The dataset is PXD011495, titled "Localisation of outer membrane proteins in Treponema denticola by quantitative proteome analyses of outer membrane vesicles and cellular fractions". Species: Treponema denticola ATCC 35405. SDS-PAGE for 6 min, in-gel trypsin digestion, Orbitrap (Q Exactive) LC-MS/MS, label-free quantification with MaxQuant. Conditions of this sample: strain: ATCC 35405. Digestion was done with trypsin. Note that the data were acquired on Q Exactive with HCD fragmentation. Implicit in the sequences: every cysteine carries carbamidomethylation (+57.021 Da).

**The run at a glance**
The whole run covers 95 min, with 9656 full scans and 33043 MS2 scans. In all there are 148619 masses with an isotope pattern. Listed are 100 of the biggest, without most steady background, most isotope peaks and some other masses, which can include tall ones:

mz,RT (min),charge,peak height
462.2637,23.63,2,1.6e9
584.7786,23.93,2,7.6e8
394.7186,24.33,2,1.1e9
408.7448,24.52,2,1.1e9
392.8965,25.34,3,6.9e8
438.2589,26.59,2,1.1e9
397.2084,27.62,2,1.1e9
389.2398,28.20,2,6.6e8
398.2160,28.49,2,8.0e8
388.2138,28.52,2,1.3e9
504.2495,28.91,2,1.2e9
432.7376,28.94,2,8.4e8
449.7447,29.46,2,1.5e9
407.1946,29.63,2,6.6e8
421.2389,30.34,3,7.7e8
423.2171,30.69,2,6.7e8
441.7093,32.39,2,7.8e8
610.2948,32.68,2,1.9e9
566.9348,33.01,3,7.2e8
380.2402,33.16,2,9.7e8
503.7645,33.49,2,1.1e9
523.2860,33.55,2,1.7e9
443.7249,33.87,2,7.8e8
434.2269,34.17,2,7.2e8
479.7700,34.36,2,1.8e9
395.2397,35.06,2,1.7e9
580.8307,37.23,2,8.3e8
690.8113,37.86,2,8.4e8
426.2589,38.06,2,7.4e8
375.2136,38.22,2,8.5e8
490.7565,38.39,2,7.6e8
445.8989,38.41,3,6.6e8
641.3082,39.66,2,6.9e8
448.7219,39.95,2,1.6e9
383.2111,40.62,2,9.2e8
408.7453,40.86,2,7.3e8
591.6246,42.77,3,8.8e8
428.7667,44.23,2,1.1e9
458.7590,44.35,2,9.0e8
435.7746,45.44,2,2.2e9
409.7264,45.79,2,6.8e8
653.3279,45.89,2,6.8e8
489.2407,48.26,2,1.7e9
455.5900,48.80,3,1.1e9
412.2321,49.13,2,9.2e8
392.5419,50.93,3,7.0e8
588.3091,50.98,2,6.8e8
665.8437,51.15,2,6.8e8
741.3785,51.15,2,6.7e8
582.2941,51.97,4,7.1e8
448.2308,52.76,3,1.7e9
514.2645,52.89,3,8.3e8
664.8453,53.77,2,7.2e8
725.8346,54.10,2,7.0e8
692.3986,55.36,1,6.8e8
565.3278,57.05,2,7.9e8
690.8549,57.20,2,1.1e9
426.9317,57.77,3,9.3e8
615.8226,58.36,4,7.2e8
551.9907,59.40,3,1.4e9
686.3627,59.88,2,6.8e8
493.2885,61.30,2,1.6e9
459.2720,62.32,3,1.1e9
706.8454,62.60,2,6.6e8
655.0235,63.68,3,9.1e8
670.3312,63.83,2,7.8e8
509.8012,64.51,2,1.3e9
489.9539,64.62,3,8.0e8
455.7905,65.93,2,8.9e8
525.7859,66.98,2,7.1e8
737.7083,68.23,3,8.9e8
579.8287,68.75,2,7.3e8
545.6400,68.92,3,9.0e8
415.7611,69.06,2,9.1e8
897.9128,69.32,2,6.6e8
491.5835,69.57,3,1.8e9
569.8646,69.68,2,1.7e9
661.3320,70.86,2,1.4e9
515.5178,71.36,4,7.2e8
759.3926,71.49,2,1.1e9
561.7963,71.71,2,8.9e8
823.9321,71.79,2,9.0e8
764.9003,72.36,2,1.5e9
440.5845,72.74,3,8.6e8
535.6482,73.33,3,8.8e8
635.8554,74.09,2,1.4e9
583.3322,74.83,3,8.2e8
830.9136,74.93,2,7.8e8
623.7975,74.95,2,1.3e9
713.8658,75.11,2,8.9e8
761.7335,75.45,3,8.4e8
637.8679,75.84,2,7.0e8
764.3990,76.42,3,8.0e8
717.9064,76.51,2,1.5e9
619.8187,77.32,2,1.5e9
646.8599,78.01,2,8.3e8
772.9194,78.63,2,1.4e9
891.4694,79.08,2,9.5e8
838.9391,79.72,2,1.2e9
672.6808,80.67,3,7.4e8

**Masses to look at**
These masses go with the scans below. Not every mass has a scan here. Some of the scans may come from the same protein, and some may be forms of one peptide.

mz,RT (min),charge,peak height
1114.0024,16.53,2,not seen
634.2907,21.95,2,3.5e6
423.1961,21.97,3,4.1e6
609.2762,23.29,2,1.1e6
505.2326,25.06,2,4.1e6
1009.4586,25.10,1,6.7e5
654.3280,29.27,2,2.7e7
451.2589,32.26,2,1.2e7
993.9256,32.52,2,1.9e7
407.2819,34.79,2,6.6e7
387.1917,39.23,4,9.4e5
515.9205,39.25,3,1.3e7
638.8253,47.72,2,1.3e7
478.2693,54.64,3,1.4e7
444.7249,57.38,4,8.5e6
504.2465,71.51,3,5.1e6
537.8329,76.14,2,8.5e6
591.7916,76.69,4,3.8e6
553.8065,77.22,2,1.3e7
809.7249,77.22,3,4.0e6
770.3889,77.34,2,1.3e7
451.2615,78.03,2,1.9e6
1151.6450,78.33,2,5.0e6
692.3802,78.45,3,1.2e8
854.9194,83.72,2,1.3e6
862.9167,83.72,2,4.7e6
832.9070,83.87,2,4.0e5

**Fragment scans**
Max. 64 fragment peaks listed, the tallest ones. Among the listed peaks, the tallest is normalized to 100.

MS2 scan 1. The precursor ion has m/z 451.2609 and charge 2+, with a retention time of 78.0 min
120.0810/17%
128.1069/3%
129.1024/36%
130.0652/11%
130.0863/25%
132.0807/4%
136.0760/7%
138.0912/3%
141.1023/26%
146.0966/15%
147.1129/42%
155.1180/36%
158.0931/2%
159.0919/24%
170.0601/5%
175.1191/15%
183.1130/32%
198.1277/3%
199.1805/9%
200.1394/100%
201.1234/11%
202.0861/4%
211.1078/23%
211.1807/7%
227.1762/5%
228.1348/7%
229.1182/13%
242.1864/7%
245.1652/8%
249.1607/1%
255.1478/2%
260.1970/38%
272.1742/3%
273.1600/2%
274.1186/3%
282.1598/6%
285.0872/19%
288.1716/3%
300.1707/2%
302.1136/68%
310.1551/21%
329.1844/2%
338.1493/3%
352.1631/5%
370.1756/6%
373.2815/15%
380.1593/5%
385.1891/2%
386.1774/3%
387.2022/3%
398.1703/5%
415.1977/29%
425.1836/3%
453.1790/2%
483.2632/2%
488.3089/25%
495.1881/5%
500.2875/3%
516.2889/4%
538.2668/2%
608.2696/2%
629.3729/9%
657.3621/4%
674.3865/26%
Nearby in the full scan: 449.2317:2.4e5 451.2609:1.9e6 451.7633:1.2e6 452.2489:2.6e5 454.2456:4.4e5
Call: NIWDILK [0.90]
From: Acetyltransferase, GNAT family (TDE_0542, Q73QA1)
What each peak is: 147.1129 is y1, 260.1970 is y2, 373.2815 is y3, 488.3089 is y4, 674.3865 is y5, 228.1348 is b2, 129.1024 is y1-18, 130.0863 is y1-17, 242.1864 is y2-18, 657.3621 is y5-17, 329.1844 is y5-17^2, 211.1078 is b2-17, 200.1394 is a2, 415.1977 is internal IWD, 159.0919 is Imm-W

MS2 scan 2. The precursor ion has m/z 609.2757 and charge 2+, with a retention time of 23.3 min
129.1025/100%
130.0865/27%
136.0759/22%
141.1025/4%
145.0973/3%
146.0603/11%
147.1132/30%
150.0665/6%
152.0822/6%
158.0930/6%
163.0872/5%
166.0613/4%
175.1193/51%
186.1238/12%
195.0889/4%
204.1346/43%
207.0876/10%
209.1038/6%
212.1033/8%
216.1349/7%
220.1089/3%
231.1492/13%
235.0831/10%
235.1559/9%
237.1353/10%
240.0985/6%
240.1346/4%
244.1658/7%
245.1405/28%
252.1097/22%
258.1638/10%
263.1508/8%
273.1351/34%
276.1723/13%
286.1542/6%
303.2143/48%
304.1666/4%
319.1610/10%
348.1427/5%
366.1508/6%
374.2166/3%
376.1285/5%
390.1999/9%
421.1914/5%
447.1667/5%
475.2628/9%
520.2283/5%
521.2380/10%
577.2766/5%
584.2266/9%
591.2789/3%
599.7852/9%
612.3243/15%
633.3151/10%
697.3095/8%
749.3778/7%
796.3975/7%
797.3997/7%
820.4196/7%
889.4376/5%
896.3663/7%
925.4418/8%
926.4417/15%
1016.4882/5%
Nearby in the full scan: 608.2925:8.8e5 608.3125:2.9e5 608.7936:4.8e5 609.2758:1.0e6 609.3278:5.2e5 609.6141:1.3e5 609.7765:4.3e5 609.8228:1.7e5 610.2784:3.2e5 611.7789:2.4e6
Call: HNNM(ox)AIMADGK [0.99]
From: Alpha-1,4 glucan phosphorylase (glgP, Q73JK7)
What each peak is: 147.1132 is y1, 204.1346 is y2, 319.1610 is y3, 390.1999 is y4, 521.2380 is y5, 252.1097 is b2, 366.1508 is b3, 584.2266 is b5, 697.3095 is b6, 129.1025 is y1-18, 130.0865 is y1-17, 186.1238 is y2-18, 1016.4882 is y10-64, 235.0831 is b2-17, 348.1427 is b3-18, 520.2283 is b5-64, 633.3151 is b6-64, 577.2766 is p-64^2, 376.1285 is internal NNM(ox), 447.1667 is internal NNM(ox)A

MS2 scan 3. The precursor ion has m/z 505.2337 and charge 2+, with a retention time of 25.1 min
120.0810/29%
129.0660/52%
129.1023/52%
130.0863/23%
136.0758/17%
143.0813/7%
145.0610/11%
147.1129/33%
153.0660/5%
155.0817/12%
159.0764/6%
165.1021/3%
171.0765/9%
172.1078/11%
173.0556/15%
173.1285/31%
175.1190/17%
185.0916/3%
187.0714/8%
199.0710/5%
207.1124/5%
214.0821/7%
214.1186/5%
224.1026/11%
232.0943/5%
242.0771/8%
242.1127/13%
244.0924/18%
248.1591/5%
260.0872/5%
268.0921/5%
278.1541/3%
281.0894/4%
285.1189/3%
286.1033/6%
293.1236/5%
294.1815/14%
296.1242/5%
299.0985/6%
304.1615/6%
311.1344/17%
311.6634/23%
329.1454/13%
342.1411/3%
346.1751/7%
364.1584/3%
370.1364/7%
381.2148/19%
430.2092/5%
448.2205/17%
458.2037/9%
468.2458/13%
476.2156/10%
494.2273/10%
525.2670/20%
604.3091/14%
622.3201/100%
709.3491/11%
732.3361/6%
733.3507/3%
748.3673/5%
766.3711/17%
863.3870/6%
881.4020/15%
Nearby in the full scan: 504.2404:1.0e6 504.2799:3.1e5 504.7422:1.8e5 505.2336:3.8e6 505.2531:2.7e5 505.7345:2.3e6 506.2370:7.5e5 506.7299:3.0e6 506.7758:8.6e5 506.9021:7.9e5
Call: GADGSPGSSFK [0.99]
From: Conserved domain protein (TDE_0760, Q73PN7)
What each peak is: 147.1129 is y1, 294.1815 is y2, 381.2148 is y3, 468.2458 is y4, 525.2670 is y5, 622.3201 is y6, 311.6634 is y6^2, 709.3491 is y7, 766.3711 is y8, 881.4020 is y9, 129.0660 is b2, 244.0924 is b3, 129.1023 is y1-18, 130.0863 is y1-17, 604.3091 is y6-18, 346.1751 is y7-18^2, 748.3673 is y8-18, 863.3870 is y9-18, 370.1364 is b5-18, 145.0610 is internal GS, 155.0817 is internal PG, 159.0764 is internal AD-28, 173.0556 is internal DG, 185.0916 is internal SP, 187.0714 is internal AD, 214.0821 is internal GSS-18, 224.1026 is internal GSP-18, 232.0943 is internal GSS, 242.0771 is internal DGS-18, 242.1127 is internal GSP, 260.0872 is internal DGS, 329.1454 is internal SPGS, 476.2156 is internal PGSSF, 120.0810 is Imm-F

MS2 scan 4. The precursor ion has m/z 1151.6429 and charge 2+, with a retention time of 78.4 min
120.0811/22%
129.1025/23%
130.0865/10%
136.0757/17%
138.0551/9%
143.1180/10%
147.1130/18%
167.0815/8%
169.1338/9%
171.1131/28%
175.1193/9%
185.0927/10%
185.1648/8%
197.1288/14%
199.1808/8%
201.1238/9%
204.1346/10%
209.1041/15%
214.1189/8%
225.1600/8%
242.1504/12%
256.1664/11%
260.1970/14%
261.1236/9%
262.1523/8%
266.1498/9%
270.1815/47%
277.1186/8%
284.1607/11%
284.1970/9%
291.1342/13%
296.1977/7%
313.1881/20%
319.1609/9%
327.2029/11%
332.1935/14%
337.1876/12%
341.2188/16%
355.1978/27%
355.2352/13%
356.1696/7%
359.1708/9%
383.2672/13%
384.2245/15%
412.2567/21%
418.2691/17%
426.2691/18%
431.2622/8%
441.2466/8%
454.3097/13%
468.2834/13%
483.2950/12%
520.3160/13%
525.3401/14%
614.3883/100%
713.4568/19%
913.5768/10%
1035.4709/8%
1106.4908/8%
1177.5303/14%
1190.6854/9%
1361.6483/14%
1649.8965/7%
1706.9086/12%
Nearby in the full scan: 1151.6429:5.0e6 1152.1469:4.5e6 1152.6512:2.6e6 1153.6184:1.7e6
Call: AVVIAAAGPFNTGGYSIVPVSAIK [0.99]
From: Conserved domain protein (TDE_0760, Q73PN7)
What each peak is: 147.1130 is y1, 260.1970 is y2, 418.2691 is y4, 614.3883 is y6, 713.4568 is y7, 913.5768 is y9, 1190.6854 is y12, 1649.8965 is y16, 1706.9086 is y17, 171.1131 is b2, 270.1815 is b3, 383.2672 is b4, 454.3097 is b5, 525.3401 is b6, 129.1025 is y1-18, 130.0865 is y1-17, 143.1180 is a2, 169.1338 is internal VP-28, 197.1288 is internal VP, 201.1238 is internal SI, 214.1189 is internal AAA, 256.1664 is internal IAA, 266.1498 is internal PVS-18, 284.1607 is internal PVS, 284.1970 is internal VIA, 296.1977 is internal VPV, 327.2029 is internal IAAA, 355.1978 is internal PVSA, 355.2352 is internal VIAA, 359.1708 is internal PFN, 468.2834 is internal PVSAI, 120.0811 is Imm-F, 136.0757 is Imm-Y

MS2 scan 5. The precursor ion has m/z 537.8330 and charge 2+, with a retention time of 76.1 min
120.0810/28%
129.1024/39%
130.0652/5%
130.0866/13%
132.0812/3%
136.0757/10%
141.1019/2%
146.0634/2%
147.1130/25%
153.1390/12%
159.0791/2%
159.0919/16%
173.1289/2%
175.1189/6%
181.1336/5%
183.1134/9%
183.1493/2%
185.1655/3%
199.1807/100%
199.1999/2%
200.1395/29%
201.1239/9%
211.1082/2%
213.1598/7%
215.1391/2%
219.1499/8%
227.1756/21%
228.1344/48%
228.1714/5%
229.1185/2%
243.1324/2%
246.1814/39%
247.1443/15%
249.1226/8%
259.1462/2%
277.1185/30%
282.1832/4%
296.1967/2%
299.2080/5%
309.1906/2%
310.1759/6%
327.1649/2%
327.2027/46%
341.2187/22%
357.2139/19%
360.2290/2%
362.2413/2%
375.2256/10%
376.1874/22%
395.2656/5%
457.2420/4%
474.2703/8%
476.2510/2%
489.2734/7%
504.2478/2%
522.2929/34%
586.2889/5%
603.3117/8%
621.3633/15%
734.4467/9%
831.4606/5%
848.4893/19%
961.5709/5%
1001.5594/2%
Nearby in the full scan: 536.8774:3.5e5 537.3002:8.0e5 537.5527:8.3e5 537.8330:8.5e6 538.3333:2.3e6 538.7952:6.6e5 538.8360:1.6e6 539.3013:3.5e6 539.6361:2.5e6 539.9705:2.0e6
Call: IINLVFEVK [0.99]
From: Conserved domain protein (TDE_0760, Q73PN7)
What each peak is: 147.1130 is y1, 246.1814 is y2, 375.2256 is y3, 522.2929 is y4, 621.3633 is y5, 734.4467 is y6, 848.4893 is y7, 961.5709 is y8, 227.1756 is b2, 341.2187 is b3, 129.1024 is y1-18, 130.0866 is y1-17, 228.1714 is y2-18, 357.2139 is y3-18, 831.4606 is y7-17, 199.1807 is a2, 185.1655 is internal LV-28, 200.1395 is internal IN-28, 201.1239 is internal EV-28, 211.1082 is internal EV-18, 213.1598 is internal LV, 219.1499 is internal VF-28, 228.1344 is internal IN, 229.1185 is internal EV, 247.1443 is internal VF, 249.1226 is internal FE-28, 277.1185 is internal FE, 327.2027 is internal NLV, 360.2290 is internal LVF, 376.1874 is internal VFE, 474.2703 is internal NLVF, 489.2734 is internal LVFE, 120.0810 is Imm-F

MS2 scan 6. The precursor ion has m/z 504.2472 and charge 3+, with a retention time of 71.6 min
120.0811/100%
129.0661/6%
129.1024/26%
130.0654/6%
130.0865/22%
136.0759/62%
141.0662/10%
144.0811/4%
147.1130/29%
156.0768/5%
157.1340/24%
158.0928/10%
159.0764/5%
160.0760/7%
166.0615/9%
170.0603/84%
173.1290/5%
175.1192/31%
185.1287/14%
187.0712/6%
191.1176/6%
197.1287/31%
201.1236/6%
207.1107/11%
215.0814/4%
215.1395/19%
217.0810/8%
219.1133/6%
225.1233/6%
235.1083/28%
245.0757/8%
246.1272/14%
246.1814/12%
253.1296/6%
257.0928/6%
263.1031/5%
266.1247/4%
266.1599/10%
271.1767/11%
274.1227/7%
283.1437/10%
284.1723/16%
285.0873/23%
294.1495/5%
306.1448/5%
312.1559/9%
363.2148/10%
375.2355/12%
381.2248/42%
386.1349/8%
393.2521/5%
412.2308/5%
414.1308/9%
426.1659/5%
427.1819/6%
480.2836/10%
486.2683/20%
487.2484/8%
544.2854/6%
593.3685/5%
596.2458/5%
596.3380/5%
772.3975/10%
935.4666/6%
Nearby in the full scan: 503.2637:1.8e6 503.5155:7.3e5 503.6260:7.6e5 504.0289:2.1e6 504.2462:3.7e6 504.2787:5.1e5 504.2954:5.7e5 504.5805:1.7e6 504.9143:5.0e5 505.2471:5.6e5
Call: ELADFYDLYPHK [0.95]
From: Alpha-1,4 glucan phosphorylase (glgP, Q73JK7)
What each peak is: 147.1130 is y1, 284.1723 is y2, 381.2248 is y3, 191.1176 is y3^2, 544.2854 is y4, 772.3975 is y6, 935.4666 is y7, 129.1024 is y1-18, 130.0865 is y1-17, 266.1599 is y2-18, 363.2148 is y3-18, 225.1233 is b2-18, 215.1395 is a2, 426.1659 is internal DFY, 120.0811 is Imm-F, 136.0759 is Imm-Y

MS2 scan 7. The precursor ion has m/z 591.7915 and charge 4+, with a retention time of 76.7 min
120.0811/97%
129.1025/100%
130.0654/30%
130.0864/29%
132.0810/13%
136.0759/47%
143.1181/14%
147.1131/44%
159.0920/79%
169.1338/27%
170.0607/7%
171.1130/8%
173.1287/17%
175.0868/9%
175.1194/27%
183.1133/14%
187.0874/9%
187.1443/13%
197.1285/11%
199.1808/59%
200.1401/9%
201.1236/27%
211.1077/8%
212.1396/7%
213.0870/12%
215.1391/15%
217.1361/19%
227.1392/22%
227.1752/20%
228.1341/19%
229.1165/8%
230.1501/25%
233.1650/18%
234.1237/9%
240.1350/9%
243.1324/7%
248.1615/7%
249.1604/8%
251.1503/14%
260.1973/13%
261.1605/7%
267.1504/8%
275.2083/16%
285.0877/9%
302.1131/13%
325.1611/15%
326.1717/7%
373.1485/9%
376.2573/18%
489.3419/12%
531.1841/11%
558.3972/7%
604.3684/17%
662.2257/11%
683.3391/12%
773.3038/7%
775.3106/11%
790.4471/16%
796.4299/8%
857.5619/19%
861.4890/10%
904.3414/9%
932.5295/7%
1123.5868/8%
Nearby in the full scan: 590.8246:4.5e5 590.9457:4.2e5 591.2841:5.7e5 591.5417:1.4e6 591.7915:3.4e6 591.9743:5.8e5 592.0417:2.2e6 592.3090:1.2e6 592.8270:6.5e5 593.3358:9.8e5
Call: ILMDDYHLEWDAAWDITKK isolated at M+1 [0.99]
From: Alpha-1,4 glucan phosphorylase (glgP, Q73JK7)
What each peak is: 147.1131 is y1, 275.2083 is y2, 376.2573 is y3, 489.3419 is y4, 604.3684 is y5, 790.4471 is y6, 861.4890 is y7, 932.5295 is y8, 227.1752 is b2, 129.1025 is y1-18, 130.0864 is y1-17, 199.1808 is a2, 531.1841 is internal DDYH, 136.0759 is Imm-Y, 159.0920 is Imm-W

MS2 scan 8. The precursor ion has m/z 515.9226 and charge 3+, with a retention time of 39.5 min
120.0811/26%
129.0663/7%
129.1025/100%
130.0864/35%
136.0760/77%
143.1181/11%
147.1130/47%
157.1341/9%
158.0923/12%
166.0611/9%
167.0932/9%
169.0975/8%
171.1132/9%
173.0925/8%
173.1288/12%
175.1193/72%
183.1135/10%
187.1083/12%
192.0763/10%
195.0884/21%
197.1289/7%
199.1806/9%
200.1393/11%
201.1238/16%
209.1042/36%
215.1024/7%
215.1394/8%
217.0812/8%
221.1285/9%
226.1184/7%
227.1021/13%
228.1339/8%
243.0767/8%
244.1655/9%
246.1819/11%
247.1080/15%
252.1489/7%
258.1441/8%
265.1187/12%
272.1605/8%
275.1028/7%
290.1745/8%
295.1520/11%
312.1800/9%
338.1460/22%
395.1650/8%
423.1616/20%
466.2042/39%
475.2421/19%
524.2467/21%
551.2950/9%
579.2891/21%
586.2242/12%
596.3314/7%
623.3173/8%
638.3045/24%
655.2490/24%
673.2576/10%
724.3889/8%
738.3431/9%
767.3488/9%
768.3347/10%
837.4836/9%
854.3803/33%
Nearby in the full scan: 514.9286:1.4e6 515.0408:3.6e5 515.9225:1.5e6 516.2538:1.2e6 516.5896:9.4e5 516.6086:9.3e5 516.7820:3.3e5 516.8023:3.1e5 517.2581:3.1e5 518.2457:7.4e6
Call: AHEQIISEYYHR [0.99]
From: Alpha-1,4 glucan phosphorylase (glgP, Q73JK7)
What each peak is: 175.1193 is y1, 312.1800 is y2, 475.2421 is y3, 638.3045 is y4, 767.3488 is y5, 854.3803 is y6, 209.1042 is b2, 338.1460 is b3, 466.2042 is b4, 579.2891 is b5, 158.0923 is y1-17, 295.1520 is y2-17, 551.2950 is a5, 395.1650 is internal HEQ, 136.0760 is Imm-Y

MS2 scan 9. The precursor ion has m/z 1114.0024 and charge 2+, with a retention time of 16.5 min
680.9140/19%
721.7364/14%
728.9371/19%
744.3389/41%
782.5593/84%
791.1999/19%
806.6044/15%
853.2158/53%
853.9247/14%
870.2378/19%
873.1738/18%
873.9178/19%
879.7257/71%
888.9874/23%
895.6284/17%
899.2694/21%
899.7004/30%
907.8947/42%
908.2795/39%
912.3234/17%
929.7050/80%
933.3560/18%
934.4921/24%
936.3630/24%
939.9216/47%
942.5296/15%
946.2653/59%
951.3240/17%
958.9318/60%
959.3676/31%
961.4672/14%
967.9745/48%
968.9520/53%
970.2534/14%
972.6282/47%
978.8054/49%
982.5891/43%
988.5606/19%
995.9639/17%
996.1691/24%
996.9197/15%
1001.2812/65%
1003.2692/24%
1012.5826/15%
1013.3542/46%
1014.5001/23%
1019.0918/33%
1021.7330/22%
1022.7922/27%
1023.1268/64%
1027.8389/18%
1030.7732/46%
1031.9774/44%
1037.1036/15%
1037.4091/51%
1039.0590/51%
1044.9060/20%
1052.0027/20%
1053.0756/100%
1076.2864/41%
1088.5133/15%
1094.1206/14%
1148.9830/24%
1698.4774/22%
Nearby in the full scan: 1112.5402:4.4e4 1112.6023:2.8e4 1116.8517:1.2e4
Call: unassigned

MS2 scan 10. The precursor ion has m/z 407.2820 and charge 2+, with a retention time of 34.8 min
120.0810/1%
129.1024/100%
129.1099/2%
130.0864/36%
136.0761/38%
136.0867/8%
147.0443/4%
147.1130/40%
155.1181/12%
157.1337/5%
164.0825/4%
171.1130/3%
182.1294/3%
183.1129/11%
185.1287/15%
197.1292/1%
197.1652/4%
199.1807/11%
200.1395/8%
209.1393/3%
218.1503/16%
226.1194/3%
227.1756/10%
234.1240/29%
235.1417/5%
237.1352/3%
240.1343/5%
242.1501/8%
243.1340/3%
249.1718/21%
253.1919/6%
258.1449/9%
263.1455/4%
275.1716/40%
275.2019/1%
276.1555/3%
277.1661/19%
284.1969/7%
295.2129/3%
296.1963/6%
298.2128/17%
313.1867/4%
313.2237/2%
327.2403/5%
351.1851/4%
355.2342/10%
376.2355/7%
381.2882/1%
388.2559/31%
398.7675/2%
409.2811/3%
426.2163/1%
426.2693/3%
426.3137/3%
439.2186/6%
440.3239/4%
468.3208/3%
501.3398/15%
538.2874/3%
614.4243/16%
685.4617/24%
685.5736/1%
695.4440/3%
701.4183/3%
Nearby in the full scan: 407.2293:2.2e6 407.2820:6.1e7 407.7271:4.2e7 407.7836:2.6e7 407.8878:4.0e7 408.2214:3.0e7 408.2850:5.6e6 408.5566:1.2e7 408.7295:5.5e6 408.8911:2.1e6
Call: KALLLGAK [0.99]
From: Chemotaxis protein CheY (cheY, F7IVK6)
What each peak is: 147.1130 is y1, 218.1503 is y2, 275.1716 is y3, 388.2559 is y4, 501.3398 is y5, 614.4243 is y6, 685.4617 is y7, 200.1395 is b2, 313.2237 is b3, 129.1024 is y1-18, 130.0864 is y1-17, 258.1449 is y3-17, 182.1294 is b2-18, 183.1129 is b2-17, 295.2129 is b3-18, 296.1963 is b3-17, 409.2811 is b4-17, 398.7675 is p-17^2, 242.1501 is internal LGA, 284.1969 is internal LLG, 298.2128 is internal ALL, 355.2342 is internal LLGA

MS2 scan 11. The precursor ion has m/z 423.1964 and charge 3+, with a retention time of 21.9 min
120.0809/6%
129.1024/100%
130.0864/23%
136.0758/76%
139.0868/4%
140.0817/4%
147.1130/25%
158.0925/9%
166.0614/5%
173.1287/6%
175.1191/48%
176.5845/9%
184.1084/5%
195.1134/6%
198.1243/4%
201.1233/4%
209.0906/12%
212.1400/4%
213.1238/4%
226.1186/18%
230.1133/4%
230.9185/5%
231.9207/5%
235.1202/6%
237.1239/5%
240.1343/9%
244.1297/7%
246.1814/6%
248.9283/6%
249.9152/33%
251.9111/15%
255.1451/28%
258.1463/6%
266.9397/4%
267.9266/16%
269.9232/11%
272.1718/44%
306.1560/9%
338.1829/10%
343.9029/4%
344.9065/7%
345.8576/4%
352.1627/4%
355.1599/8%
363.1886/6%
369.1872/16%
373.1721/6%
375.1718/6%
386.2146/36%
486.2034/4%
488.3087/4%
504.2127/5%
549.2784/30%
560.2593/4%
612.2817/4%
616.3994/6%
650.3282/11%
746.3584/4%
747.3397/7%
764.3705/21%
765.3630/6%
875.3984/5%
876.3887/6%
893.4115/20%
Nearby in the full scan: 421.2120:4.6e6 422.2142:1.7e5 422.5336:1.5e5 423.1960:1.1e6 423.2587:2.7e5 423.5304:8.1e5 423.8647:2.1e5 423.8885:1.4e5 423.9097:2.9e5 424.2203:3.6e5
Call: MDKENTYNPR [0.99]
From: Alpha-1,4 glucan phosphorylase (glgP, Q73JK7)
What each peak is: 175.1191 is y1, 272.1718 is y2, 386.2146 is y3, 549.2784 is y4, 650.3282 is y5, 764.3705 is y6, 893.4115 is y7, 375.1718 is b3, 504.2127 is b4, 158.0925 is y1-17, 255.1451 is y2-17, 369.1872 is y3-17, 746.3584 is y6-18, 747.3397 is y6-17, 875.3984 is y7-18, 876.3887 is y7-17, 560.2593 is y9-17^2, 486.2034 is b4-18, 240.1343 is internal KE-18, 244.1297 is internal DK, 258.1463 is internal KE, 355.1599 is internal DKE-18, 373.1721 is internal DKE, 136.0758 is Imm-Y

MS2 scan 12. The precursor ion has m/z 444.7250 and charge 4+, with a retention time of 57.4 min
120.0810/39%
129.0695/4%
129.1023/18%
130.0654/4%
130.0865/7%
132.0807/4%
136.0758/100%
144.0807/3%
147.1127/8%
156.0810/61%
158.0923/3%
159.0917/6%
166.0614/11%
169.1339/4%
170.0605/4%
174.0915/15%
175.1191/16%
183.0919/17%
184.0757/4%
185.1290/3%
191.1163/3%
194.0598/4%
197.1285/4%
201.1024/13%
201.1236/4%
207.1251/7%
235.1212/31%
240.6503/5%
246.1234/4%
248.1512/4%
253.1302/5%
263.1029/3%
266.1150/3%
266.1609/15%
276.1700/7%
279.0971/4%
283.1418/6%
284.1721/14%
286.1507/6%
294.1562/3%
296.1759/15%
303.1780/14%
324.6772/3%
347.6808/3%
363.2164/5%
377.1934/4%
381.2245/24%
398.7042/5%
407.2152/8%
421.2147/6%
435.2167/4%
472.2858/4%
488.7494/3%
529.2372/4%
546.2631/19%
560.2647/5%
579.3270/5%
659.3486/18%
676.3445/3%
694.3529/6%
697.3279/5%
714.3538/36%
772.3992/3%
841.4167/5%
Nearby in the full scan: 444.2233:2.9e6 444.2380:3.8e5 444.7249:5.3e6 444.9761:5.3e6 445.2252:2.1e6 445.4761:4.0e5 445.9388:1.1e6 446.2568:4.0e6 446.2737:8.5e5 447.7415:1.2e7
Against scan 6, the neutral mass is about 265.15 Da heavier. The peaks in common include that scan's y1, y2, y3, y3^2 and y6.
Call: HKELADFYDLYPHK [0.99]
From: Alpha-1,4 glucan phosphorylase (glgP, Q73JK7)
What each peak is: 147.1127 is y1, 284.1721 is y2, 381.2245 is y3, 191.1163 is y3^2, 772.3992 is y6, 266.1609 is b2, 579.3270 is b5, 694.3529 is b6, 347.6808 is b6^2, 841.4167 is b7, 421.2147 is b7^2, 560.2647 is b9^2, 129.1023 is y1-18, 130.0865 is y1-17, 363.2164 is y3-18, 248.1512 is b2-18, 377.1934 is b3-18, 676.3445 is b6-18, 120.0810 is Imm-F, 136.0758 is Imm-Y

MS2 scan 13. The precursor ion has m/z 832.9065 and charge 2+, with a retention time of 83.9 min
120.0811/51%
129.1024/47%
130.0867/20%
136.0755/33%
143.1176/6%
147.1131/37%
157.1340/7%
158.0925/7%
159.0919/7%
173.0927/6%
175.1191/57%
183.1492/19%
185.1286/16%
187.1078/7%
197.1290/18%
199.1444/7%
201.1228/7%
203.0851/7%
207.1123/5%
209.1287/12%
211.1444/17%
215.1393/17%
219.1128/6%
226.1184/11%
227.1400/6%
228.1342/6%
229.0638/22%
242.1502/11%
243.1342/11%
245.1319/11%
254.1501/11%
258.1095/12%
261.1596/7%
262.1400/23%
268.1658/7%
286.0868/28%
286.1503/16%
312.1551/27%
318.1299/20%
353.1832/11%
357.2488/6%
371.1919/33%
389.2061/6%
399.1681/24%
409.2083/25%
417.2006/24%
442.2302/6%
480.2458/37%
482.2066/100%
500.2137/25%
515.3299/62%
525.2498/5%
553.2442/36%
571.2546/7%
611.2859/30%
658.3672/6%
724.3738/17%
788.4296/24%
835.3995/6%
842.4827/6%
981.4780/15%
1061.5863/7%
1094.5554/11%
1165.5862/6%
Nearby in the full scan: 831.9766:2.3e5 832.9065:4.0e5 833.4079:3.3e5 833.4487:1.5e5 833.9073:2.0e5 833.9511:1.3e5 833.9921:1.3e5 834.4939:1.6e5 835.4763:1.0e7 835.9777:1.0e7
Call: MD(-h2o)GLTALEQIMAFDK [0.90]
From: Chemotaxis protein CheY (cheY, F7IVK6)
What each peak is: 147.1131 is y1, 262.1400 is y2, 409.2083 is y3, 480.2458 is y4, 611.2859 is y5, 724.3738 is y6, 981.4780 is y8, 1094.5554 is y9, 1165.5862 is y10, 229.0638 is b2, 286.0868 is b3, 399.1681 is b4, 500.2137 is b5, 571.2546 is b6, 129.1024 is y1-18, 130.0867 is y1-17, 835.3995 is y7-17, 482.2066 is b5-18, 553.2442 is b6-18, 157.1340 is internal AL-28, 173.0927 is internal TA, 185.1286 is internal AL, 197.1290 is internal LT-18, 203.0851 is internal MA, 215.1393 is internal LT, 219.1128 is internal AF, 242.1502 is internal QI, 243.1342 is internal LE, 245.1319 is internal IM, 258.1095 is internal EQ, 353.1832 is internal LEQ-18, 371.1919 is internal LEQ, 442.2302 is internal ALEQ, 120.0811 is Imm-F

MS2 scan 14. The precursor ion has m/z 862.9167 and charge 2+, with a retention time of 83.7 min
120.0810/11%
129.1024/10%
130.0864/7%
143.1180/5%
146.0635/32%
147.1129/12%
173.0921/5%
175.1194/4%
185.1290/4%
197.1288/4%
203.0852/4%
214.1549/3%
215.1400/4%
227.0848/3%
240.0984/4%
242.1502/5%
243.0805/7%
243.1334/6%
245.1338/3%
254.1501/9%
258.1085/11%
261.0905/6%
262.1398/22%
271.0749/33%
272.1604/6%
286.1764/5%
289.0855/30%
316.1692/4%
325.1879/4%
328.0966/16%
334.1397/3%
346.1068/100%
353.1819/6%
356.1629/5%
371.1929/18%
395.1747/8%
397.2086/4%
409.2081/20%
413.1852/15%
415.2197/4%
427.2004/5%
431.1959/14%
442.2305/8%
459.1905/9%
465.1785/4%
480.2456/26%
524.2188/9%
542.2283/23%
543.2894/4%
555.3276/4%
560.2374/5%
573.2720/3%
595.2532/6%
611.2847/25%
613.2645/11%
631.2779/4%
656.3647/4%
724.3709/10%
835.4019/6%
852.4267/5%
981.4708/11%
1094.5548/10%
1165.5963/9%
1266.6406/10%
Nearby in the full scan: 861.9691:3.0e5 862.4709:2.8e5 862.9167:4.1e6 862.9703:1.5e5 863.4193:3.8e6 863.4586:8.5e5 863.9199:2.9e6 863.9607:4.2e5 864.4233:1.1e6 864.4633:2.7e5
Compared with scan 13, the neutral mass is about 60.02 Da heavier. Shared peaks include scan 13's y2, y3, y4, y5, y6, y8, y9 and y10. Shifted by that mass: scan 13's b2 to 289.0855, b3 to 346.1068, b4 to 459.1905, b5 to 560.2374, b6 to 631.2779.
Call: (ac)-MDGLTALEQIMAFDK [0.80] or another sequence or form [0.20]
From: Chemotaxis protein CheY (cheY, F7IVK6), if the peptide is right
What each peak is: 147.1129 is y1, 262.1398 is y2, 409.2081 is y3, 480.2456 is y4, 611.2847 is y5, 724.3709 is y6, 852.4267 is y7, 981.4708 is y8, 1094.5548 is y9, 1165.5963 is y10, 1266.6406 is y11, 289.0855 is b2, 346.1068 is b3, 459.1905 is b4, 560.2374 is b5, 631.2779 is b6, 129.1024 is y1-18, 130.0864 is y1-17, 835.4019 is y7-17, 271.0749 is b2-18, 328.0966 is b3-18, 542.2283 is b5-18, 613.2645 is b6-18, 146.0635 is a1, 261.0905 is a2, 431.1959 is a4, 173.0921 is internal TA, 185.1290 is internal AL, 197.1288 is internal LT-18, 203.0852 is internal MA, 214.1549 is internal QI-28, 215.1400 is internal LT, 240.0984 is internal EQ-18, 242.1502 is internal QI, 243.1334 is internal LE, 245.1338 is internal IM, 254.1501 is internal GLT-18, 258.1085 is internal EQ, 272.1604 is internal GLT, 286.1764 is internal LTA, 316.1692 is internal IMA, 334.1397 is internal AFD, 353.1819 is internal LEQ-18, 371.1929 is internal LEQ, 415.2197 is internal TALE, 442.2305 is internal ALEQ, 465.1785 is internal MAFD, 120.0810 is Imm-F

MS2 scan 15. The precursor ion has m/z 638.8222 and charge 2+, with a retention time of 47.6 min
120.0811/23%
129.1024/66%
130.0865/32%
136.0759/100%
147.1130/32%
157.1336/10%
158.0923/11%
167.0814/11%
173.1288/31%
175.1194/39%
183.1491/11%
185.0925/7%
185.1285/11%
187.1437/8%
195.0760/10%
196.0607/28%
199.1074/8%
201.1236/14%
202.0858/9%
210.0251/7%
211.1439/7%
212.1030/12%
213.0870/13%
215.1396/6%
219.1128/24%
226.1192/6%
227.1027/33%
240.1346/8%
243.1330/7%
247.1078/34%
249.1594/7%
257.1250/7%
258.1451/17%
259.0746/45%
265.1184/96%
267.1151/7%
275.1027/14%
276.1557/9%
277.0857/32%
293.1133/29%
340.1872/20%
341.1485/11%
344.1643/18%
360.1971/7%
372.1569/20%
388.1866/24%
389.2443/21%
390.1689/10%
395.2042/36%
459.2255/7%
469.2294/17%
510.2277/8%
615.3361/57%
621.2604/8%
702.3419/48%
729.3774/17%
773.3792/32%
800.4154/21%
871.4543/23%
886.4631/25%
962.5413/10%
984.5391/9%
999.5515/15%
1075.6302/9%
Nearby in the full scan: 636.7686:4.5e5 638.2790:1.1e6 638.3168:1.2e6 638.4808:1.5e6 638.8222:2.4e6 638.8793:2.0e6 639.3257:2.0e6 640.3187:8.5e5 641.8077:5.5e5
Call: EYLAANPELEK [0.90]
From: Alpha-1,4 glucan phosphorylase (glgP, Q73JK7)
What each peak is: 147.1130 is y1, 276.1557 is y2, 389.2443 is y3, 615.3361 is y5, 729.3774 is y6, 800.4154 is y7, 871.4543 is y8, 984.5391 is y9, 293.1133 is b2, 129.1024 is y1-18, 130.0865 is y1-17, 258.1451 is y2-18, 275.1027 is b2-18, 388.1866 is b3-18, 459.2255 is b4-18, 265.1184 is a2, 257.1250 is internal AAN, 340.1872 is internal PEL, 341.1485 is internal NPE, 469.2294 is internal PELE, 136.0759 is Imm-Y

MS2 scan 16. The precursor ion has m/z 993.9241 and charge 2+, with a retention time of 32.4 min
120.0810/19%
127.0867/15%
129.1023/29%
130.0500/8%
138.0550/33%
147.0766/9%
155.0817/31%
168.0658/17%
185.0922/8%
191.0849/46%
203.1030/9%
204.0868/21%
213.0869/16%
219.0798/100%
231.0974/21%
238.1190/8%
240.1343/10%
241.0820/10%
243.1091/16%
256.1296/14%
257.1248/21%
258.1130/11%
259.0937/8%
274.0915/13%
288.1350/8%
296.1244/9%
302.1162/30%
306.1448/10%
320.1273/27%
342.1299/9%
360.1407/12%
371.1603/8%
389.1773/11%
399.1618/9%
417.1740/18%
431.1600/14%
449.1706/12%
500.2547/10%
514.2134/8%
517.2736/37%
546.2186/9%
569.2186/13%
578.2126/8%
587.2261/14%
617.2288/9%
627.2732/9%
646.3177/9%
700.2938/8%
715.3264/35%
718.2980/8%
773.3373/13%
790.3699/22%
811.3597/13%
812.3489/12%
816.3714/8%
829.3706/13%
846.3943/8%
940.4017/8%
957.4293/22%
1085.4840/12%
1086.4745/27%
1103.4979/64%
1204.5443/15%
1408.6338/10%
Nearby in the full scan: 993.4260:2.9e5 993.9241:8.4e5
Call: none found

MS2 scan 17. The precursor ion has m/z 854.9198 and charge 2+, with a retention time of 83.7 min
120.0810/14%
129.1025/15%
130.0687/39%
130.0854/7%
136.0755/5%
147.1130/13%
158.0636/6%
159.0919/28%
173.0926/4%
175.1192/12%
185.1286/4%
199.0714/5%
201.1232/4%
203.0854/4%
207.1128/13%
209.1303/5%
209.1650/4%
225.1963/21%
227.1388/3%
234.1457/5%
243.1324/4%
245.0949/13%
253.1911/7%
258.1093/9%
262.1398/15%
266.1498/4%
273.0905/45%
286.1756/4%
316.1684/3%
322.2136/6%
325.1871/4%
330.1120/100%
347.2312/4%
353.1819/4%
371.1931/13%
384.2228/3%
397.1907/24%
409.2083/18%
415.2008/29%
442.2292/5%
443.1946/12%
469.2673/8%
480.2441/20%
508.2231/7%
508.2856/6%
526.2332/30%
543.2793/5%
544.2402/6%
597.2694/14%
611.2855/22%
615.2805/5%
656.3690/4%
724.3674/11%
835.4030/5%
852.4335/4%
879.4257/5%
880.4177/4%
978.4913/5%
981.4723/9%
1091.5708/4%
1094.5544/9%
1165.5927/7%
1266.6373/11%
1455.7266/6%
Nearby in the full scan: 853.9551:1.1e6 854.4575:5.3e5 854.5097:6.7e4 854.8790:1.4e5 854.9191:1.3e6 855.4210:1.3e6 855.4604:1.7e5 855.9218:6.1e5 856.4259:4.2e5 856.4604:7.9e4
Relative to scan 13, this peptide measures about 44.03 Da heavier. Shared peaks include that scan's y2, y3, y4, y5, y6, y8, y9 and y10. Moved by the same mass: that scan's b2 to 273.0905, b3 to 330.1120, b4 to 443.1946, b5 to 544.2402, b6 to 615.2805.
Call: (+26)-MDGLTALEQIMAFDK [0.90]
From: Chemotaxis protein CheY (cheY, F7IVK6)
What each peak is: 147.1130 is y1, 262.1398 is y2, 409.2083 is y3, 480.2441 is y4, 611.2855 is y5, 724.3674 is y6, 852.4335 is y7, 981.4723 is y8, 1094.5544 is y9, 1165.5927 is y10, 1266.6373 is y11, 158.0636 is b1, 273.0905 is b2, 330.1120 is b3, 443.1946 is b4, 544.2402 is b5, 615.2805 is b6, 129.1025 is y1-18, 130.0854 is y1-17, 835.4030 is y7-17, 526.2332 is b5-18, 597.2694 is b6-18, 130.0687 is a1, 245.0949 is a2, 415.2008 is a4, 173.0926 is internal TA, 185.1286 is internal AL, 203.0854 is internal MA, 243.1324 is internal LE, 258.1093 is internal EQ, 286.1756 is internal LTA, 316.1684 is internal IMA, 353.1819 is internal LEQ-18, 371.1931 is internal LEQ, 442.2292 is internal ALEQ, 120.0810 is Imm-F

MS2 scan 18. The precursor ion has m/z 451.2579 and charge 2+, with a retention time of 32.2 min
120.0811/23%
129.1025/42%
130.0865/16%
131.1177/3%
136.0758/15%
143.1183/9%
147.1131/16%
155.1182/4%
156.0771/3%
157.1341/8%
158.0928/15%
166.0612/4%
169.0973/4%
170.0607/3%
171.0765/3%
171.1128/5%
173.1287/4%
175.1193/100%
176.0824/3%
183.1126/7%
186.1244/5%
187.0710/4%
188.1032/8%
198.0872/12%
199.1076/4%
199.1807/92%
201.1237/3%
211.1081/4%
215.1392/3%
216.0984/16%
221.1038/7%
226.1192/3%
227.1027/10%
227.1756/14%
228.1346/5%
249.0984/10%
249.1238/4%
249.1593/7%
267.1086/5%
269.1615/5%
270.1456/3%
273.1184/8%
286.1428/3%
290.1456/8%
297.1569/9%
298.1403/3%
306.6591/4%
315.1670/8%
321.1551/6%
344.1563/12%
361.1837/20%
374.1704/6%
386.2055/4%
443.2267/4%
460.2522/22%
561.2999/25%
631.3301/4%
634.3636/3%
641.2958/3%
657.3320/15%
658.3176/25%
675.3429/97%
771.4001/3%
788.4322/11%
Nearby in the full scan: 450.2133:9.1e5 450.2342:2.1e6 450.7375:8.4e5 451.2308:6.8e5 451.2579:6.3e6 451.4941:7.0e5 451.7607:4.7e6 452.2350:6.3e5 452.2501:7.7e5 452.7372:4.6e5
Call: LINTVADR [0.99]
From: Alpha-1,4 glucan phosphorylase (glgP, Q73JK7)
What each peak is: 175.1193 is y1, 290.1456 is y2, 361.1837 is y3, 460.2522 is y4, 561.2999 is y5, 675.3429 is y6, 788.4322 is y7, 227.1756 is b2, 158.0928 is y1-17, 273.1184 is y2-17, 344.1563 is y3-17, 443.2267 is y4-17, 657.3320 is y6-18, 658.3176 is y6-17, 771.4001 is y7-17, 386.2055 is y7-17^2, 199.1807 is a2, 143.1183 is internal VA-28, 171.1128 is internal VA, 173.1287 is internal TV-28, 183.1126 is internal TV-18, 187.0710 is internal AD, 188.1032 is internal NT-28, 198.0872 is internal NT-18, 201.1237 is internal TV, 216.0984 is internal NT, 228.1346 is internal IN, 286.1428 is internal VAD, 297.1569 is internal NTV-18, 315.1670 is internal NTV

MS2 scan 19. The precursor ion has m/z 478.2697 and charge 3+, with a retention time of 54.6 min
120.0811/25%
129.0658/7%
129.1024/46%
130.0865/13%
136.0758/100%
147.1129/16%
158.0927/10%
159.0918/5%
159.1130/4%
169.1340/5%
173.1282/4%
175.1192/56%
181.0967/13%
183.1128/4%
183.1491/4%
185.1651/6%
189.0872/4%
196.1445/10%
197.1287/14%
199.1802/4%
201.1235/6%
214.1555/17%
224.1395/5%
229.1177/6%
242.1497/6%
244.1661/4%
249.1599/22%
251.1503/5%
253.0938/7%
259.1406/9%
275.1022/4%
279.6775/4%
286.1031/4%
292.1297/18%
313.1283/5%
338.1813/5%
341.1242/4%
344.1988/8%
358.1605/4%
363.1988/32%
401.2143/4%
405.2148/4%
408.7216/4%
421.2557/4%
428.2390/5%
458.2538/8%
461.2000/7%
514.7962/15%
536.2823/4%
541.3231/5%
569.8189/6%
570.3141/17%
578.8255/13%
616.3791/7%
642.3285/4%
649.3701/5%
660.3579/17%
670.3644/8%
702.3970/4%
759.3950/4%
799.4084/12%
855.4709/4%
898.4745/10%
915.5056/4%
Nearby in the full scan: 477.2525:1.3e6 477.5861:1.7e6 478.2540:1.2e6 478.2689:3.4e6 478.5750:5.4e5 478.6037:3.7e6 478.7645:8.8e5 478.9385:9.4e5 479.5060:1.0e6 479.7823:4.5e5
Call: IYQIVEEINRR [0.99]
From: Alpha-1,4 glucan phosphorylase (glgP, Q73JK7)
What each peak is: 175.1192 is y1, 279.6775 is y4^2, 344.1988 is y5^2, 408.7216 is y6^2, 915.5056 is y7, 458.2538 is y7^2, 514.7962 is y8^2, 578.8255 is y9^2, 660.3579 is y10^2, 405.2148 is b3, 158.0927 is y1-17, 428.2390 is y3-17, 541.3231 is y4-17, 670.3644 is y5-17, 799.4084 is y6-17, 898.4745 is y7-17, 569.8189 is y9-18^2, 570.3141 is y9-17^2, 249.1599 is a2, 201.1235 is internal VE-28, 214.1555 is internal QI-28, 229.1177 is internal VE, 242.1497 is internal QI, 292.1297 is internal YQ, 358.1605 is internal VEE, 136.0758 is Imm-Y

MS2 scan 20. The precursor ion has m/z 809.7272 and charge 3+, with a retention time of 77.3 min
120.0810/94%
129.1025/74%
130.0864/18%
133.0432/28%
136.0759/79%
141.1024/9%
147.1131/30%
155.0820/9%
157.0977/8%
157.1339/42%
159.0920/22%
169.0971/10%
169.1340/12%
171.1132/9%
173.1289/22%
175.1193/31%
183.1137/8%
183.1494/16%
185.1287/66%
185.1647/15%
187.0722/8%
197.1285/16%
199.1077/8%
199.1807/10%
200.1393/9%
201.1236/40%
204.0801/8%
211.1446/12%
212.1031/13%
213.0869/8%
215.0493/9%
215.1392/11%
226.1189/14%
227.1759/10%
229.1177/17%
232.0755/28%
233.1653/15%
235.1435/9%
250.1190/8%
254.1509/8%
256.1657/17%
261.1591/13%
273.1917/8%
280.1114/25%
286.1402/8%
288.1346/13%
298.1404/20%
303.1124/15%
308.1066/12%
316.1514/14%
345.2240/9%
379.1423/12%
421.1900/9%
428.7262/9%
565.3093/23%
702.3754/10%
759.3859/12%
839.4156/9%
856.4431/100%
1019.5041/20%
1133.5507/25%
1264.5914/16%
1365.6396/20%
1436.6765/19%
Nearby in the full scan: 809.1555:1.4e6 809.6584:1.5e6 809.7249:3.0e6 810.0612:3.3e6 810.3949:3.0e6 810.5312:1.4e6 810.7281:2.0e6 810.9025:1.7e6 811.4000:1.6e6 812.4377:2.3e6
Call: LAACFLDSLATMNYPGHGYGIR [0.99]
From: Alpha-1,4 glucan phosphorylase (glgP, Q73JK7)
What each peak is: 175.1193 is y1, 345.2240 is y3, 565.3093 is y5, 702.3754 is y6, 759.3859 is y7, 856.4431 is y8, 428.7262 is y8^2, 1019.5041 is y9, 1133.5507 is y10, 1264.5914 is y11, 1365.6396 is y12, 1436.6765 is y13, 185.1287 is b2, 256.1657 is b3, 839.4156 is y8-17, 157.1339 is a2, 155.0820 is internal PG, 171.1132 is internal GI, 173.1289 is internal SL-28, 183.1137 is internal SL-18, 201.1236 is internal SL, 204.0801 is internal AC-28, 229.1177 is internal LD, 232.0755 is internal AC, 233.1653 is internal FL-28, 261.1591 is internal FL, 280.1114 is internal CF-28, 298.1404 is internal LDS-18, 303.1124 is internal AAC, 308.1066 is internal CF, 316.1514 is internal LDS, 379.1423 is internal ACF, 421.1900 is internal CFL, 120.0810 is Imm-F, 133.0432 is Imm-C(cam), 136.0759 is Imm-Y

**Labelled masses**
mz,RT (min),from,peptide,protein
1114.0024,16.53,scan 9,unlabelled,-
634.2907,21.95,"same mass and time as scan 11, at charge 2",MDKENTYNPR,glgP
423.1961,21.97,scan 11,MDKENTYNPR,glgP
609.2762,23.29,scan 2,HNNM(ox)AIMADGK,glgP
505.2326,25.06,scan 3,GADGSPGSSFK,Conserved domain protein (Q73PN7)
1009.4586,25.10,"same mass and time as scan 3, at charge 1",GADGSPGSSFK,Conserved domain protein (Q73PN7)
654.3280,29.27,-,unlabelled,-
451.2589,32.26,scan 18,LINTVADR,glgP
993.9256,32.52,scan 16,unlabelled,-
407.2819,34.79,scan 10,KALLLGAK,cheY
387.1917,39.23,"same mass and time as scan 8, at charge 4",AHEQIISEYYHR,glgP
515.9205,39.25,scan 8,AHEQIISEYYHR,glgP
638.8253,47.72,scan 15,EYLAANPELEK,glgP
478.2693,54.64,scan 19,IYQIVEEINRR,glgP
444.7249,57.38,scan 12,HKELADFYDLYPHK,glgP
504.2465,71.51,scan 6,ELADFYDLYPHK,glgP
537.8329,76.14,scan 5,IINLVFEVK,Conserved domain protein (Q73PN7)
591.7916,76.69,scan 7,ILMDDYHLEWDAAWDITKK isolated at M+1,glgP
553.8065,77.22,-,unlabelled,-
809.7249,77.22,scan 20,LAACFLDSLATMNYPGHGYGIR,glgP
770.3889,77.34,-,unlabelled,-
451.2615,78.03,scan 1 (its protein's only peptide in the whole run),NIWDILK,"Acetyltransferase, GNAT family (Q73QA1) (rests on one peptide)"
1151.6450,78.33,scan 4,AVVIAAAGPFNTGGYSIVPVSAIK,Conserved domain protein (Q73PN7)
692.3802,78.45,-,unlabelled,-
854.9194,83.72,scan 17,(+26)-MDGLTALEQIMAFDK,cheY
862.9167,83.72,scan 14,(ac)-MDGLTALEQIMAFDK (uncertain),"cheY, if the peptide is right"
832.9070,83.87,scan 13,MD(-h2o)GLTALEQIMAFDK,cheY

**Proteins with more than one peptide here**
- Scans 2, 6, 7, 8, 11, 12, 15, 18, 19 and 20: 10 peptides of Alpha-1,4 glucan phosphorylase (glgP, Q73JK7). These scans cover residues 120-141, 331-349, 378-388, 404-414, 441-454, 598-605, 697-717 and 766-777 of its 817 residues.
- Scans 3, 4 and 5: 3 peptides of Conserved domain protein (TDE_0760, Q73PN7). These scans cover residues 13-23, 86-109 and 113-121 of its 165 residues.
- Scans 10, 13 and 17: 2 peptides of Chemotaxis protein CheY (cheY, F7IVK6). These scans cover residues 84-98 and 116-123 of its 146 residues. Scan 14 may belong here too.